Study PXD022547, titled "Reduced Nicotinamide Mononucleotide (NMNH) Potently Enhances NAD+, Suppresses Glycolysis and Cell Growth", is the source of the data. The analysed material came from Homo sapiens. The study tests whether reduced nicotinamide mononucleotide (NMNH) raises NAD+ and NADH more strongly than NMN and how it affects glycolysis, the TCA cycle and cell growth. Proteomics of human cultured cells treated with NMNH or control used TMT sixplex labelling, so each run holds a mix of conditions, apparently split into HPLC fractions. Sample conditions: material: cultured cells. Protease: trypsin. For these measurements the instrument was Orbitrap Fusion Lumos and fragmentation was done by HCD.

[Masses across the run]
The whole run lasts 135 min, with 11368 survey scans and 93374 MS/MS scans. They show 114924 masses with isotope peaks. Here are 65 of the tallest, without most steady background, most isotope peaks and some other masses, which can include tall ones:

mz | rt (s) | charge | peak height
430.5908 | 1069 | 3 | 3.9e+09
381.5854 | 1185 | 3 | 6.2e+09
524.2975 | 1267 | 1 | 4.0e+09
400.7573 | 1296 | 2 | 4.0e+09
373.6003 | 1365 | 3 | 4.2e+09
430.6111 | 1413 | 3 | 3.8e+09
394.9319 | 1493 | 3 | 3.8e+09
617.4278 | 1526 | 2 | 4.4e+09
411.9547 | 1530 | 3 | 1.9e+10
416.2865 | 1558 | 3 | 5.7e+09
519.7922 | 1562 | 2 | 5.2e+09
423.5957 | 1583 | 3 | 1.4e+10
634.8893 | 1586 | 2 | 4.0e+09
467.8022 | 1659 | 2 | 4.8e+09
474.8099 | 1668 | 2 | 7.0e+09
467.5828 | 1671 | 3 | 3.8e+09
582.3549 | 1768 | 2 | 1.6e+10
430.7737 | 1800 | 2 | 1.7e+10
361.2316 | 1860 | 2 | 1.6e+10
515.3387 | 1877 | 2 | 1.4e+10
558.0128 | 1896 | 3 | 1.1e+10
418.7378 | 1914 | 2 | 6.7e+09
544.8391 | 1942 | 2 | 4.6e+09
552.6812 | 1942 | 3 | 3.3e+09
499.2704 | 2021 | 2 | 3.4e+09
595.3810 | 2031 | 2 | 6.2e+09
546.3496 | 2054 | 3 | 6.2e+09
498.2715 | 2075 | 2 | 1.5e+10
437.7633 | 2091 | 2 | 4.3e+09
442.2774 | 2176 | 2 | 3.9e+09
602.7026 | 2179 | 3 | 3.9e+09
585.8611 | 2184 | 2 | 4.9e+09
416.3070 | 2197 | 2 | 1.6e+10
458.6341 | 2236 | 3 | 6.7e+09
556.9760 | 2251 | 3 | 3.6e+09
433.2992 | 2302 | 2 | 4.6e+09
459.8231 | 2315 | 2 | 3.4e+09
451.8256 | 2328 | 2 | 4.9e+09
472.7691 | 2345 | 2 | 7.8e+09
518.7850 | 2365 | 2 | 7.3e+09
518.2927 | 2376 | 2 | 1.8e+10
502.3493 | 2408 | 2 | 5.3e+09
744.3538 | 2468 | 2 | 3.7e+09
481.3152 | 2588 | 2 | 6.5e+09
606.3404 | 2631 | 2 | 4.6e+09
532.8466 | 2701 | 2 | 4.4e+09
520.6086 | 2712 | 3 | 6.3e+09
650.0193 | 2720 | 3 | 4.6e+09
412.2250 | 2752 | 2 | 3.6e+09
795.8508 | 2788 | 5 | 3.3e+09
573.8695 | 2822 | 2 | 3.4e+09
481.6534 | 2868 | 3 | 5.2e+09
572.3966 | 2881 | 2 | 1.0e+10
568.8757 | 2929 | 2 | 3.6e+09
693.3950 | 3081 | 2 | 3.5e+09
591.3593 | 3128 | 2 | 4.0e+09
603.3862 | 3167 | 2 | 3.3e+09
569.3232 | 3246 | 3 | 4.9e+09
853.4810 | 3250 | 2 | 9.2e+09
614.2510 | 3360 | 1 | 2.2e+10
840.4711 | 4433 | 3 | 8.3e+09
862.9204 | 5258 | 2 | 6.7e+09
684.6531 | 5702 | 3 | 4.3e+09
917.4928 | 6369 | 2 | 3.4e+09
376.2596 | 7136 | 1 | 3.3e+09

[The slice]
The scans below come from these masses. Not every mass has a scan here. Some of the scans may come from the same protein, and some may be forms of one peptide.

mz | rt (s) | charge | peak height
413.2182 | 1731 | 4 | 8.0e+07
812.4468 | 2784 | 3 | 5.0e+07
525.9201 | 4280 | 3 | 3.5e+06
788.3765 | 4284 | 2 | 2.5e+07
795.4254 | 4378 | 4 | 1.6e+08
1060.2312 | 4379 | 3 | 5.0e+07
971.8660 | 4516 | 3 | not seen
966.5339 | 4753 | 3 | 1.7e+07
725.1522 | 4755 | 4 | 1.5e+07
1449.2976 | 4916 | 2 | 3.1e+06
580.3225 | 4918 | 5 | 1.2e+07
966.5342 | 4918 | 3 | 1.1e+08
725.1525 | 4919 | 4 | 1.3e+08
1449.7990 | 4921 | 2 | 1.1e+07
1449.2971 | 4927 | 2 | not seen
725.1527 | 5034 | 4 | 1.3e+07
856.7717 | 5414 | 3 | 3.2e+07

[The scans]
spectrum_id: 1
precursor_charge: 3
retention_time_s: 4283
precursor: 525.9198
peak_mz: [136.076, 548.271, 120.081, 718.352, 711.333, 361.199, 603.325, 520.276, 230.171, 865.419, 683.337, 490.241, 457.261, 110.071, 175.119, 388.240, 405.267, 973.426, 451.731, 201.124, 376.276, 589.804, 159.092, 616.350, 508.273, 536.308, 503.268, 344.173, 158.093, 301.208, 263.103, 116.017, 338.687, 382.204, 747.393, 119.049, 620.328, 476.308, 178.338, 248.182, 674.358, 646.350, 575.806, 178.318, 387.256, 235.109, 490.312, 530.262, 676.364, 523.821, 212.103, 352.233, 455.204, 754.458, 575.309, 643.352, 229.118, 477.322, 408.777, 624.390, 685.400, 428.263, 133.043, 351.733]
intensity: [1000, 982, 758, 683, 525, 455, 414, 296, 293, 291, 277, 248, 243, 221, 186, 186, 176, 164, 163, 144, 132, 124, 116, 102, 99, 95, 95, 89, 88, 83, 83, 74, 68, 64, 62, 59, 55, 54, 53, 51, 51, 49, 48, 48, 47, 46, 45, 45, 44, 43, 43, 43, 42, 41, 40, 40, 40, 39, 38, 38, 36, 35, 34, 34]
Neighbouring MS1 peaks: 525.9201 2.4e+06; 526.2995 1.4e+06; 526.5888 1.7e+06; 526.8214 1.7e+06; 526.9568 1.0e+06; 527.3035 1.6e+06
Candidate: [+229.1629]-ASC[+57.0215]YFDIEWR
Posterior probability: 99%
Next best: n/a
From: Fascin (FSCN1, Q16658)
Peak labels:
120.081: imm. F
133.043: imm. C(cam)
136.076: imm. Y
158.093: y1-NH3
159.092: imm. W
175.119: y1
201.124: int DI-CO
229.118: int DI
230.171: whole tag
235.109: int FD-CO
263.103: int FD
301.208: b1
344.173: y2-NH3
361.199: y2
388.240: b2
490.241: y3
520.276: a3
530.262: b3-H2O
548.271: b3
603.325: y4
683.337: a4
711.333: b4
718.352: y5
865.419: y6
973.426: b6

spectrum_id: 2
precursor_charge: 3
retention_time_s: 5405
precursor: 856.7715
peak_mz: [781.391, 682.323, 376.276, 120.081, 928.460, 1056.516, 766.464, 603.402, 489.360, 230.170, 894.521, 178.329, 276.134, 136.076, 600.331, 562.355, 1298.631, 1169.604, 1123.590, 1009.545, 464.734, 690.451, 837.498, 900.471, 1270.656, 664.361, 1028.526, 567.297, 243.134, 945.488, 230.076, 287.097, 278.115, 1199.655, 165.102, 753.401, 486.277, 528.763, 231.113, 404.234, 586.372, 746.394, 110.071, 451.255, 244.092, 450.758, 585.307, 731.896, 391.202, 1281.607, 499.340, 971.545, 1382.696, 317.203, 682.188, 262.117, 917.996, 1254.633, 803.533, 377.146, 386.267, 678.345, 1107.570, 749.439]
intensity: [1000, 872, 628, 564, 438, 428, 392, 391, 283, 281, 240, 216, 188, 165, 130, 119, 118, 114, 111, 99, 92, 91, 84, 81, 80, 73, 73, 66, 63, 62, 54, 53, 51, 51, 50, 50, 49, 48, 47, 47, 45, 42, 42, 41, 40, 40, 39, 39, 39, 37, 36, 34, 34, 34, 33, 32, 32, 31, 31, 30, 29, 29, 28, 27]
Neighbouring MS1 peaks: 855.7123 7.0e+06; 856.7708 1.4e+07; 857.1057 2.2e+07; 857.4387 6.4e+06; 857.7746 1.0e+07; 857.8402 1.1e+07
Candidate: [+229.1629]-SSYDVFQLEFNDGAYNIK[+229.1629]
Posterior probability: 99%
Next best: n/a
From: Fascin (FSCN1, Q16658)
Peak labels:
120.081: imm. F
136.076: imm. Y
230.076: int ND
230.170: whole tag
243.134: int LE
244.092: int DGA
262.117: int FN
276.134: int FQ
278.115: int YN
287.097: int NDG
317.203: b1
376.276: y1
377.146: int FND
404.234: b2
489.360: y2
567.297: b3
586.372: y3-NH3
603.402: y3
682.323: b4
749.439: y4-NH3
753.401: a5
766.464: y4
781.391: b5
837.498: y5
894.521: y6
928.460: b6
1009.545: y7
1028.526: a7
1056.516: b7
1123.590: y8
1169.604: b8
1270.656: y9
1281.607: b9-NH3
1298.631: b9

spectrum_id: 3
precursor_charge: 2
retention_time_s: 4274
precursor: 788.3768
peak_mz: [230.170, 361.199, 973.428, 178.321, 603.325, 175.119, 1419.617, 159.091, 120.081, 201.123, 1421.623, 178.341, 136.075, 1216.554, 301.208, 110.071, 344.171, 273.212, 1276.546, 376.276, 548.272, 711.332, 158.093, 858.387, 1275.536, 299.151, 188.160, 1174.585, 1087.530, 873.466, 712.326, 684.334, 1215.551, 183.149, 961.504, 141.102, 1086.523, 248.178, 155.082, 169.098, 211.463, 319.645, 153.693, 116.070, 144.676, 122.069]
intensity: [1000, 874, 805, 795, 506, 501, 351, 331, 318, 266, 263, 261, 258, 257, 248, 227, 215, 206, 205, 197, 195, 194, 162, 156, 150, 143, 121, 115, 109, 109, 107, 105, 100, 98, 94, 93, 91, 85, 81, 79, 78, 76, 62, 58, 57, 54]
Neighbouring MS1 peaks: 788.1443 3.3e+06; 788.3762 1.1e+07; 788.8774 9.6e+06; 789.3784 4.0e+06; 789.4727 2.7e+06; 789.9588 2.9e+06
Same neutral mass as scan 1, in a different charge state and at about the same time. The peaks in common include that scan's b1, b3, b4, b6, y1, y2 and y4.
Candidate: [+229.1629]-ASC[+57.0215]YFDIEWR
Posterior probability: 99%
Next best: n/a
From: Fascin (FSCN1, Q16658)
Peak labels:
120.081: imm. F
136.075: imm. Y
158.093: y1-NH3
159.091: imm. W
175.119: y1
230.170: whole tag
273.212: a1
301.208: b1
344.171: y2-NH3
361.199: y2
548.272: b3
603.325: y4
711.332: b4
858.387: b5
973.428: b6
1086.523: b7
1087.530: b7 M+1
1215.551: b8
1275.536: y9
1276.546: y9 M+1

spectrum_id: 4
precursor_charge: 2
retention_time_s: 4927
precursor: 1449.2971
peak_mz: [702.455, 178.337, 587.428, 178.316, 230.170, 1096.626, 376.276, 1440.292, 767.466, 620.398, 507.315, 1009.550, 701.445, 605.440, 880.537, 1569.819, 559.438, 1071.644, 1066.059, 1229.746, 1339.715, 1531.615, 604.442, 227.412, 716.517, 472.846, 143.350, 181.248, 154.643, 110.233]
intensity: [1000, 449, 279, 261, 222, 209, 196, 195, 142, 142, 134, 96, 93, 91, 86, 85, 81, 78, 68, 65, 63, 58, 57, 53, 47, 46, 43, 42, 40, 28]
Candidate: [+229.1629]-K[+229.1629]N[+0.9840]GQLAASVETAGDSELFLMK[+229.1629]
Posterior probability: 98%
Next best: n/a
From: Fascin (FSCN1, Q16658)
Peak labels:
230.170: whole tag
376.276: y1
507.315: y2
559.438: a1
587.428: b1
620.398: y3
702.455: b2
767.466: y4
880.537: y5
1066.059: b17^2+
1071.644: b6
1096.626: y7
1229.746: b8
1339.715: y10
1440.292: precursor-H2O^2+
1569.819: y12

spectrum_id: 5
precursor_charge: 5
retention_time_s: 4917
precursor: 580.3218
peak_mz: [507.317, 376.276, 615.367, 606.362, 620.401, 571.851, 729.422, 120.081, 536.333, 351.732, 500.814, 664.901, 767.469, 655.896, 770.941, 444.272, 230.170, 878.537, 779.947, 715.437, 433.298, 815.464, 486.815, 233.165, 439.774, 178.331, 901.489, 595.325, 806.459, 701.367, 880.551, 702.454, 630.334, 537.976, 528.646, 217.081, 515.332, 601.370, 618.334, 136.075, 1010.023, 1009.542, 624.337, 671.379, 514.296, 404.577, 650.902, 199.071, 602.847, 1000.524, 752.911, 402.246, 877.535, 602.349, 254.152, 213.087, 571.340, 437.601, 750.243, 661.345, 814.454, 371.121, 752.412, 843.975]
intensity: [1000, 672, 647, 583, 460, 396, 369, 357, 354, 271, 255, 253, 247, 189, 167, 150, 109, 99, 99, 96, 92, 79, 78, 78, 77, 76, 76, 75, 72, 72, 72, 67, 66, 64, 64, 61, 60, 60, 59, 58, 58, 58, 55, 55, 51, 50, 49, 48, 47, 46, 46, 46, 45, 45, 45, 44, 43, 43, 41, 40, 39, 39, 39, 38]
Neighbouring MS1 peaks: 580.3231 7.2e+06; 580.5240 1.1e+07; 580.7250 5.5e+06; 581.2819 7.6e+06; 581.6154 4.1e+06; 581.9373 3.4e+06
The same neutral mass as scan 4, at another charge and at about the same time. Recurring here: that scan's b2, y1, y2, y3, y4 and y5.
Candidate: [+229.1629]-K[+229.1629]N[+0.9840]GQLAASVETAGDSELFLMK[+229.1629]
Posterior probability: 99%
Next best: n/a
From: Fascin (FSCN1, Q16658)
Peak labels:
120.081: imm. F
199.071: int SE-H2O
217.081: int SE
230.170: whole tag
351.732: b2^2+
376.276: y1
444.272: b4^2+
500.814: b5^2+
507.317: y2
536.333: b6^2+
571.851: b7^2+
606.362: b8-H2O^2+
615.367: b8^2+
620.401: y3
655.896: b9-H2O^2+
664.901: b9^2+
702.454: b2
729.422: b10^2+
767.469: y4
770.941: b11-H2O^2+
779.947: b11^2+
806.459: b12-H2O^2+
815.464: b12^2+
843.975: b13^2+
880.551: y5
901.489: b14^2+
1000.524: b16-H2O^2+

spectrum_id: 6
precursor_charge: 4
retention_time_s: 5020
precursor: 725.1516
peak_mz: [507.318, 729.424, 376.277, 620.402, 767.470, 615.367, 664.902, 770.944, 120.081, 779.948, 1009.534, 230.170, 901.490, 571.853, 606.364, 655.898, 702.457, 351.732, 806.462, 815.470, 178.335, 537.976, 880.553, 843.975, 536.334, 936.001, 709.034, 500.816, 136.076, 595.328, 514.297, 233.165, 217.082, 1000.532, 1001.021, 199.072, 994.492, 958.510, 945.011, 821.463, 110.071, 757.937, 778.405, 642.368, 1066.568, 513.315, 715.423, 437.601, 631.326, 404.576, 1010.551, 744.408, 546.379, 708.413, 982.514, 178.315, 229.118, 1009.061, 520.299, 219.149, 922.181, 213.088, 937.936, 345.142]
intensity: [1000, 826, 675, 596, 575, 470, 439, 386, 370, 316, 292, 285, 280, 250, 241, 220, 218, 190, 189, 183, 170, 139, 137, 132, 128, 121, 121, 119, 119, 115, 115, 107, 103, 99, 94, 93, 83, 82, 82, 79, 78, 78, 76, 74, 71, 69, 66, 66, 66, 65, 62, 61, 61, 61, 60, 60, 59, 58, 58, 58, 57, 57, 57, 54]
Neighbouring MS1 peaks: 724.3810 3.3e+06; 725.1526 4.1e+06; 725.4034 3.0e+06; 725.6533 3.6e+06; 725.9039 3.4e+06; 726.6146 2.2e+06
The same neutral mass as scan 4, in a different charge state, but 2 min later. The peaks in common include scan 4's b2, y1, y2, y3, y4 and y5.
Candidate: [+229.1629]-K[+229.1629]N[+0.9840]GQLAASVETAGDSELFLMK[+229.1629]
Posterior probability: 99%
Next best: n/a
From: Fascin (FSCN1, Q16658)
Peak labels:
120.081: imm. F
199.072: int SE-H2O
217.082: int SE
229.118: int VE
230.170: whole tag
345.142: int TAGD
351.732: b2^2+
376.277: y1
500.816: b5^2+
507.318: y2
536.334: b6^2+
571.853: b7^2+
606.364: b8-H2O^2+
615.367: b8^2+
620.402: y3
655.898: b9-H2O^2+
664.902: b9^2+
702.457: b2
729.424: b10^2+
767.470: y4
770.944: b11-H2O^2+
779.948: b11^2+
806.462: b12-H2O^2+
815.470: b12^2+
843.975: b13^2+
880.553: y5
901.490: b14^2+
936.001: b15-H2O^2+
945.011: b15^2+
1000.532: b16-H2O^2+
1001.021: b16-NH3^2+
1009.534: b16^2+

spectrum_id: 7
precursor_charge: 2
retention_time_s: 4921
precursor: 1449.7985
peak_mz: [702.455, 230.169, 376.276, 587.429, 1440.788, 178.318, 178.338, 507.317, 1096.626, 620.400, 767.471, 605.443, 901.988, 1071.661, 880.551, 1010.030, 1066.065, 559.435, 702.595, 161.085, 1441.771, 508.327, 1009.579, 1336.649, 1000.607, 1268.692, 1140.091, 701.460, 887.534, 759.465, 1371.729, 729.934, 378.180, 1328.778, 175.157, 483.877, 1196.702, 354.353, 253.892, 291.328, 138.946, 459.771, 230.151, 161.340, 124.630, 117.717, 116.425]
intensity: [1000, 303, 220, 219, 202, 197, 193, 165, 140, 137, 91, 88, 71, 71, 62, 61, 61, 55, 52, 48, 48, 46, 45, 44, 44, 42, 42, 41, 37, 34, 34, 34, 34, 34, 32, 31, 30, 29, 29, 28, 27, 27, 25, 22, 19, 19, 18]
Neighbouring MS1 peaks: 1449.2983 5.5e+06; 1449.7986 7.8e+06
Candidate: [+229.1629]-K[+229.1629]N[+0.9840]GQLAASVETAGDSELFLMK[+229.1629] with an M+1 precursor
Posterior probability: 90%
Next best: n/a
From: Fascin (FSCN1, Q16658)
Peak labels:
230.169: whole tag
376.276: y1
507.317: y2
559.435: a1
587.429: b1
620.400: y3
702.455: b2
759.465: b3
767.471: y4
880.551: y5
887.534: b4
1000.607: b5
1009.579: y6
1066.065: b17^2+
1071.661: b6
1096.626: y7
1268.692: y9
1328.778: b9

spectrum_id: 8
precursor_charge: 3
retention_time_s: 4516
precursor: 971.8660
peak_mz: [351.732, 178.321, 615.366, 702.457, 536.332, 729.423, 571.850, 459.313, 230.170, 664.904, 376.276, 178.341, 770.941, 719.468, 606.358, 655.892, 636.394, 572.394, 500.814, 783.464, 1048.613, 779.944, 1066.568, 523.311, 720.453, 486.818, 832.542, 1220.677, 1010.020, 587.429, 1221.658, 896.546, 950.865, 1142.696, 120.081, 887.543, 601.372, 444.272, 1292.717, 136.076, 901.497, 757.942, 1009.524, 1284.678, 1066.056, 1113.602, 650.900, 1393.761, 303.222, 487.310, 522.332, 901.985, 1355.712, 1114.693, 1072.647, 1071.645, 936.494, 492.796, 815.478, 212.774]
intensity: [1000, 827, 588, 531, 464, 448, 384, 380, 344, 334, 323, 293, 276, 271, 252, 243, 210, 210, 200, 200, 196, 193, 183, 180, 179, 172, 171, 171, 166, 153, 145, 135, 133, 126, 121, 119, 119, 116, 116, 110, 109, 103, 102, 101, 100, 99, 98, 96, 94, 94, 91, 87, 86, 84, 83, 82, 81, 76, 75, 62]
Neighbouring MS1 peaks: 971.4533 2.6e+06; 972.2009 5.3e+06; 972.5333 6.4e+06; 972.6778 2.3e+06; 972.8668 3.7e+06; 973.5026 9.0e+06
Against scan 4, this peptide measures about 16.00 Da heavier. Shared peaks include scan 4's b1, b2 and y1. Shifted by that mass: scan 4's y2 to 523.311, y3 to 636.394, y4 to 783.464, y5 to 896.546, y10 to 1355.712.
Candidate: [+229.1629]-K[+229.1629]N[+0.9840]GQLAASVETAGDSELFLM[+15.9949]K[+229.1629]
Posterior probability: 99%
Next best: n/a
From: Fascin (FSCN1, Q16658)
Peak labels:
120.081: imm. F
230.170: whole tag
351.732: b2^2+
376.276: y1
444.272: b4^2+
459.313: y2-CH4SO
500.814: b5^2+
523.311: y2
536.332: b6^2+
571.850: b7^2+
572.394: y3-CH4SO
587.429: b1
606.358: b8-H2O^2+
615.366: b8^2+
636.394: y3
655.892: b9-H2O^2+
664.904: b9^2+
702.457: b2
719.468: y4-CH4SO
729.423: b10^2+
770.941: b11-H2O^2+
779.944: b11^2+
783.464: y4
887.543: b4
896.546: y5
901.497: b14^2+
936.494: b15-NH3^2+
1009.524: b16^2+
1010.020: b16^2+ M+1
1114.693: a7
1142.696: b7
1220.677: y9-CH4SO
1284.678: y9
1355.712: y10

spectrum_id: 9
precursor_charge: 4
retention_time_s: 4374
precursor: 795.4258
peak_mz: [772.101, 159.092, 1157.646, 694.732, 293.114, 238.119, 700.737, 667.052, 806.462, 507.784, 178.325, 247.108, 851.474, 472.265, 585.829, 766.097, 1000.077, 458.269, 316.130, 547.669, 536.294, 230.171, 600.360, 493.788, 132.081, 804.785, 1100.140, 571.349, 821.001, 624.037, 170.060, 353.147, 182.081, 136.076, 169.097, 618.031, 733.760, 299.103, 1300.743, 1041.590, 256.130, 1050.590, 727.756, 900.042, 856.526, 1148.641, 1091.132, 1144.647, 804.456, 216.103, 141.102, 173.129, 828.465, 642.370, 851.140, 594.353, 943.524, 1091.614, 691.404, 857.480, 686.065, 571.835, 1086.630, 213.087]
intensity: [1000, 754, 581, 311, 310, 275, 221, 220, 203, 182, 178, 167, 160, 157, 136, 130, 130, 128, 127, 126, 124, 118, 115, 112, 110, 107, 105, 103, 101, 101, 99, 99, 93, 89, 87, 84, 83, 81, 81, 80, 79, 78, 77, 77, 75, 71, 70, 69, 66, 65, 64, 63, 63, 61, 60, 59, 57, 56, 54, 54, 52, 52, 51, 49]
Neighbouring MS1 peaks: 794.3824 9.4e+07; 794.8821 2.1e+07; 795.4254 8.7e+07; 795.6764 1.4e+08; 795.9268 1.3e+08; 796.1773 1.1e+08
Candidate: YLK[+229.1629]GDHAGVLK[+229.1629]ASAETVDPASLWEY
Posterior probability: 99%
Next best: n/a
From: Fascin (FSCN1, Q16658)
Peak labels:
136.076: imm. Y
141.102: int PA-CO
159.092: imm. W
169.097: int PA
182.081: y1
213.087: int DP
230.171: whole tag
238.119: int PAS-H2O
256.130: int PAS
293.114: y2-H2O
316.130: int WE
472.265: b6^2+
507.784: b7^2+
536.294: b8^2+
547.669: b11^3+
571.349: b12^3+
585.829: b9^2+
600.360: b13^3+
624.037: b14^3+
642.370: b10^2+
667.052: b15^3+
700.737: b16^3+
733.760: b17^3+
772.101: b18^3+
804.456: b19^3+
804.785: b19^3+ M+1
806.462: b5
821.001: b11^2+
856.526: b12^2+
900.042: b13^2+
943.524: b6
1000.077: b15^2+
1041.590: b16-H2O^2+
1050.590: b16^2+
1091.132: b17-H2O^2+
1091.614: b17-NH3^2+
1100.140: b17^2+
1148.641: b18-H2O^2+
1157.646: b18^2+

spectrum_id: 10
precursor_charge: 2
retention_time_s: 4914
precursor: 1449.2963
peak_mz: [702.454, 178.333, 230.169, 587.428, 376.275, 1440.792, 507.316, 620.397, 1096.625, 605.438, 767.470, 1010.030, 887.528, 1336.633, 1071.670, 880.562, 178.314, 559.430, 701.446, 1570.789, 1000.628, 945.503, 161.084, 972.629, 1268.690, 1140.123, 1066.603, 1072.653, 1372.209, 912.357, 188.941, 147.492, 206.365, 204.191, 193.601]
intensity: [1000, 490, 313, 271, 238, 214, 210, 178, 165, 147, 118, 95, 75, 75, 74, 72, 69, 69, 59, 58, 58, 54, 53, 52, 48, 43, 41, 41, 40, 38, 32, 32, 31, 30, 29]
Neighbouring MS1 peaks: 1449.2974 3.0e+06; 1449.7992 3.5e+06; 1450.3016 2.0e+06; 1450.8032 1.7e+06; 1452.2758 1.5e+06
Same neutral mass as scan 6, in a different charge state, but 2 min earlier. Recurring here: that scan's b2, y1, y2, y3, y4 and y5.
Candidate: [+229.1629]-K[+229.1629]N[+0.9840]GQLAASVETAGDSELFLMK[+229.1629]
Posterior probability: 98%
Next best: n/a
From: Fascin (FSCN1, Q16658)
Peak labels:
230.169: whole tag
376.275: y1
507.316: y2
559.430: a1
587.428: b1
620.397: y3
702.454: b2
767.470: y4
880.562: y5
887.528: b4
972.629: a5
1000.628: b5
1071.670: b6
1096.625: y7
1268.690: y9
1440.792: precursor-NH3^2+

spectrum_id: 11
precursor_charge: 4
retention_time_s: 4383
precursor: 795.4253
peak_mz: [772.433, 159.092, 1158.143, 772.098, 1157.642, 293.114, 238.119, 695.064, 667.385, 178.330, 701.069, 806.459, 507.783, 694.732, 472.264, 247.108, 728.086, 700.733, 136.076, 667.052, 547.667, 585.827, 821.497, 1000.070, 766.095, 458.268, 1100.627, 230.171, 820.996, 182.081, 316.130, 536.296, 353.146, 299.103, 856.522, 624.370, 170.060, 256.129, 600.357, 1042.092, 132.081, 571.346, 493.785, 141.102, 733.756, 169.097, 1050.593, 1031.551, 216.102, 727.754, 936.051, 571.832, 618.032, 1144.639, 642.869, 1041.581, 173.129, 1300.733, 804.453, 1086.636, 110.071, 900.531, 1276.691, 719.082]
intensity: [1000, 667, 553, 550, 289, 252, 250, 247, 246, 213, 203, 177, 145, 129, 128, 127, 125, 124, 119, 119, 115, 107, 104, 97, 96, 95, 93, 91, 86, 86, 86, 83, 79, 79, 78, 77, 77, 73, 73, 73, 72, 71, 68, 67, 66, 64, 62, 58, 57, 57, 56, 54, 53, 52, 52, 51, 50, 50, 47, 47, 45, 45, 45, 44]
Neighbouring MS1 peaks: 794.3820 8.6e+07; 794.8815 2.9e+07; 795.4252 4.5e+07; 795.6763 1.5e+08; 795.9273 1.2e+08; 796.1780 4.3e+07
The same precursor as scan 9 and at about the same time. Recurring here: scan 9's b15^3+, b16^2+, b16^3+, b17^3+, b18^2+, b18^3+, b19^3+ and y1.
Candidate: YLK[+229.1629]GDHAGVLK[+229.1629]ASAETVDPASLWEY
Posterior probability: 99%
Next best: n/a
From: Fascin (FSCN1, Q16658)
Peak labels:
110.071: imm. H
136.076: imm. Y
141.102: int PA-CO
159.092: imm. W
169.097: int PA
182.081: y1
230.171: whole tag
238.119: int PAS-H2O
256.129: int PAS
293.114: y2-H2O
316.130: int WE
472.264: b6^2+
507.783: b7^2+
536.296: b8^2+
547.667: b11^3+
571.346: b12^3+
585.827: b9^2+
600.357: b13^3+
667.052: b15^3+
667.385: b15^3+ M+1
700.733: b16^3+
701.069: b16^3+ M+1
733.756: b17^3+
772.098: b18^3+
772.433: b18^3+ M+1
804.453: b19^3+
806.459: b5
820.996: b11^2+
821.497: b11^2+ M+1
856.522: b12^2+
1000.070: b15^2+
1041.581: b16-H2O^2+
1042.092: b16-NH3^2+
1050.593: b16^2+
1157.642: b18^2+
1158.143: b18^2+ M+1
1276.691: b21-NH3^2+

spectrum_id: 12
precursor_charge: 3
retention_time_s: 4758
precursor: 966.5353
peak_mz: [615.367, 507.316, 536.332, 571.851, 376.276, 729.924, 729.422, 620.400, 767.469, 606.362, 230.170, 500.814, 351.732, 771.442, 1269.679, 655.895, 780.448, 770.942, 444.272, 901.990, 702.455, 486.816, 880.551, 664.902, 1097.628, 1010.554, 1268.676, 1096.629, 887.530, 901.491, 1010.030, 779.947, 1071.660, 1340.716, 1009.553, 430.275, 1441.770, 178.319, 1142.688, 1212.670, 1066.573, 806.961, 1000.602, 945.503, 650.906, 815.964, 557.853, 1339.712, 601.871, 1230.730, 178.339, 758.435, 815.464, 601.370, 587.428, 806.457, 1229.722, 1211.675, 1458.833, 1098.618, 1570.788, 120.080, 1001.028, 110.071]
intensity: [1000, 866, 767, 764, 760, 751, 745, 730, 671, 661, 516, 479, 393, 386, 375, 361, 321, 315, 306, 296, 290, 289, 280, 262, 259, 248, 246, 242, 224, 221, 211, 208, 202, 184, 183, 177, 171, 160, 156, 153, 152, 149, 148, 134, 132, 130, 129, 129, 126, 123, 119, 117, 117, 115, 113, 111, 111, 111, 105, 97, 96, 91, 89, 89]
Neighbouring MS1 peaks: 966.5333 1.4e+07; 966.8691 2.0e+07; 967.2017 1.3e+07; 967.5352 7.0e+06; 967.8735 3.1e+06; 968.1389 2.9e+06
Same neutral mass as scan 4, in a different charge state, but 3 min earlier. Recurring here: scan 4's b8, y1, y2, y3, y4, y5, y7 and y10.
Candidate: [+229.1629]-K[+229.1629]N[+0.9840]GQLAASVETAGDSELFLMK[+229.1629]
Posterior probability: 99%
Next best: n/a
From: Fascin (FSCN1, Q16658)
Peak labels:
120.080: imm. F
230.170: whole tag
351.732: b2^2+
376.276: y1
444.272: b4^2+
500.814: b5^2+
507.316: y2
536.332: b6^2+
571.851: b7^2+
587.428: b1
606.362: b8-H2O^2+
615.367: b8^2+
620.400: y3
655.895: b9-H2O^2+
664.902: b9^2+
702.455: b2
729.422: b10^2+
729.924: b10^2+ M+1
767.469: y4
770.942: b11-H2O^2+
771.442: b11-H2O^2+ M+1
779.947: b11^2+
780.448: b11^2+ M+1
806.457: b12-H2O^2+
806.961: b12-H2O^2+ M+1
815.464: b12^2+
815.964: b12^2+ M+1
880.551: y5
887.530: b4
901.491: b14^2+
901.990: b14^2+ M+1
1071.660: b6
1096.629: y7
1097.628: y7 M+1
1142.688: b7
1229.722: b8
1230.730: b8 M+1
1268.676: y9
1269.679: y9 M+1
1339.712: y10
1340.716: y10 M+1

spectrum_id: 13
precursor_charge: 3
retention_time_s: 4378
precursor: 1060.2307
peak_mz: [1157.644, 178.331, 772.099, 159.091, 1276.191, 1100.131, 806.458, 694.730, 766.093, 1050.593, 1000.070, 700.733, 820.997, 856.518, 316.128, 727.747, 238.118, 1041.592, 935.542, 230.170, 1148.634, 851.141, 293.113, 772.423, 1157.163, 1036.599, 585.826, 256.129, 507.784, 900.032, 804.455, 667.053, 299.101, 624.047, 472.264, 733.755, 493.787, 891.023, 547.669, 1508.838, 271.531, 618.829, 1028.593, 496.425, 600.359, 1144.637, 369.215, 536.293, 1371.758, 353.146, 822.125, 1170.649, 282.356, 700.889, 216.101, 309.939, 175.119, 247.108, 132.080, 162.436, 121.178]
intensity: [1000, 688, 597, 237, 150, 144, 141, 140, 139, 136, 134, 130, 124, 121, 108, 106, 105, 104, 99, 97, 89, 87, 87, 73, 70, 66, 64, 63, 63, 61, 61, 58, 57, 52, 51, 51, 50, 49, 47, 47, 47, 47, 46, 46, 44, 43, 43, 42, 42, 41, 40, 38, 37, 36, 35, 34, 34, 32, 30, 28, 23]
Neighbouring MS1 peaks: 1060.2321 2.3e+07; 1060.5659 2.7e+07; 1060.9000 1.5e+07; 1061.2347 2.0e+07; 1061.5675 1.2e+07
The same neutral mass as scan 11, at another charge and at about the same time. The peaks in common include that scan's b7^2+, b8^2+, b9^2+, b11^2+, b12^2+, b15^2+, b16^2+ and b18^2+.
Candidate: YLK[+229.1629]GDHAGVLK[+229.1629]ASAETVDPASLWEY
Posterior probability: 99%
Next best: n/a
From: Fascin (FSCN1, Q16658)
Peak labels:
159.091: imm. W
230.170: whole tag
238.118: int PAS-H2O
256.129: int PAS
293.113: y2-H2O
316.128: int WE
369.215: int PASL
472.264: b6^2+
507.784: b7^2+
536.293: b8^2+
585.826: b9^2+
806.458: b5
820.997: b11^2+
856.518: b12^2+
891.023: b13-H2O^2+
900.032: b13^2+
935.542: b14^2+
1000.070: b15^2+
1041.592: b16-H2O^2+
1050.593: b16^2+
1100.131: b17^2+
1148.634: b18-H2O^2+
1157.644: b18^2+
1170.649: b9
1276.191: b21-H2O^2+

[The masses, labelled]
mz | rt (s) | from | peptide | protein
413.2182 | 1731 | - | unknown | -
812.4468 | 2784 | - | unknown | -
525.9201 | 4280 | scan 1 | [+229.1629]-ASC[+57.0215]YFDIEWR | FSCN1
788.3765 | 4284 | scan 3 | [+229.1629]-ASC[+57.0215]YFDIEWR | FSCN1
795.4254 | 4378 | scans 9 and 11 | YLK[+229.1629]GDHAGVLK[+229.1629]ASAETVDPASLWEY | FSCN1
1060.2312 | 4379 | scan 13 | YLK[+229.1629]GDHAGVLK[+229.1629]ASAETVDPASLWEY | FSCN1
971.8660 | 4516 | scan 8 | [+229.1629]-K[+229.1629]N[+0.9840]GQLAASVETAGDSELFLM[+15.9949]K[+229.1629] | FSCN1
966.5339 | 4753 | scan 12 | [+229.1629]-K[+229.1629]N[+0.9840]GQLAASVETAGDSELFLMK[+229.1629] | FSCN1
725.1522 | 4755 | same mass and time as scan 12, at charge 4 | [+229.1629]-K[+229.1629]N[+0.9840]GQLAASVETAGDSELFLMK[+229.1629] | FSCN1
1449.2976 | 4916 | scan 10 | [+229.1629]-K[+229.1629]N[+0.9840]GQLAASVETAGDSELFLMK[+229.1629] | FSCN1
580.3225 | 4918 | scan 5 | [+229.1629]-K[+229.1629]N[+0.9840]GQLAASVETAGDSELFLMK[+229.1629] | FSCN1
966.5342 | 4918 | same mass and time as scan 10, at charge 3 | [+229.1629]-K[+229.1629]N[+0.9840]GQLAASVETAGDSELFLMK[+229.1629] | FSCN1
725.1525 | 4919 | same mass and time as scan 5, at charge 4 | [+229.1629]-K[+229.1629]N[+0.9840]GQLAASVETAGDSELFLMK[+229.1629] | FSCN1
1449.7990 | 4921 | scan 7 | [+229.1629]-K[+229.1629]N[+0.9840]GQLAASVETAGDSELFLMK[+229.1629] with an M+1 precursor | FSCN1
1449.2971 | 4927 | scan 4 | [+229.1629]-K[+229.1629]N[+0.9840]GQLAASVETAGDSELFLMK[+229.1629] | FSCN1
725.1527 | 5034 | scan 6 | [+229.1629]-K[+229.1629]N[+0.9840]GQLAASVETAGDSELFLMK[+229.1629] | FSCN1
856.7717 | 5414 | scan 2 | [+229.1629]-SSYDVFQLEFNDGAYNIK[+229.1629] | FSCN1

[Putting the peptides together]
- Scans 1, 2, 3, 4, 5, 6, 7, 8, 9, 10, 11, 12 and 13: 4 peptides of Fascin (FSCN1, Q16658). These scans cover residues 332-341, 359-379, 409-426 and 469-493 of its 493 residues.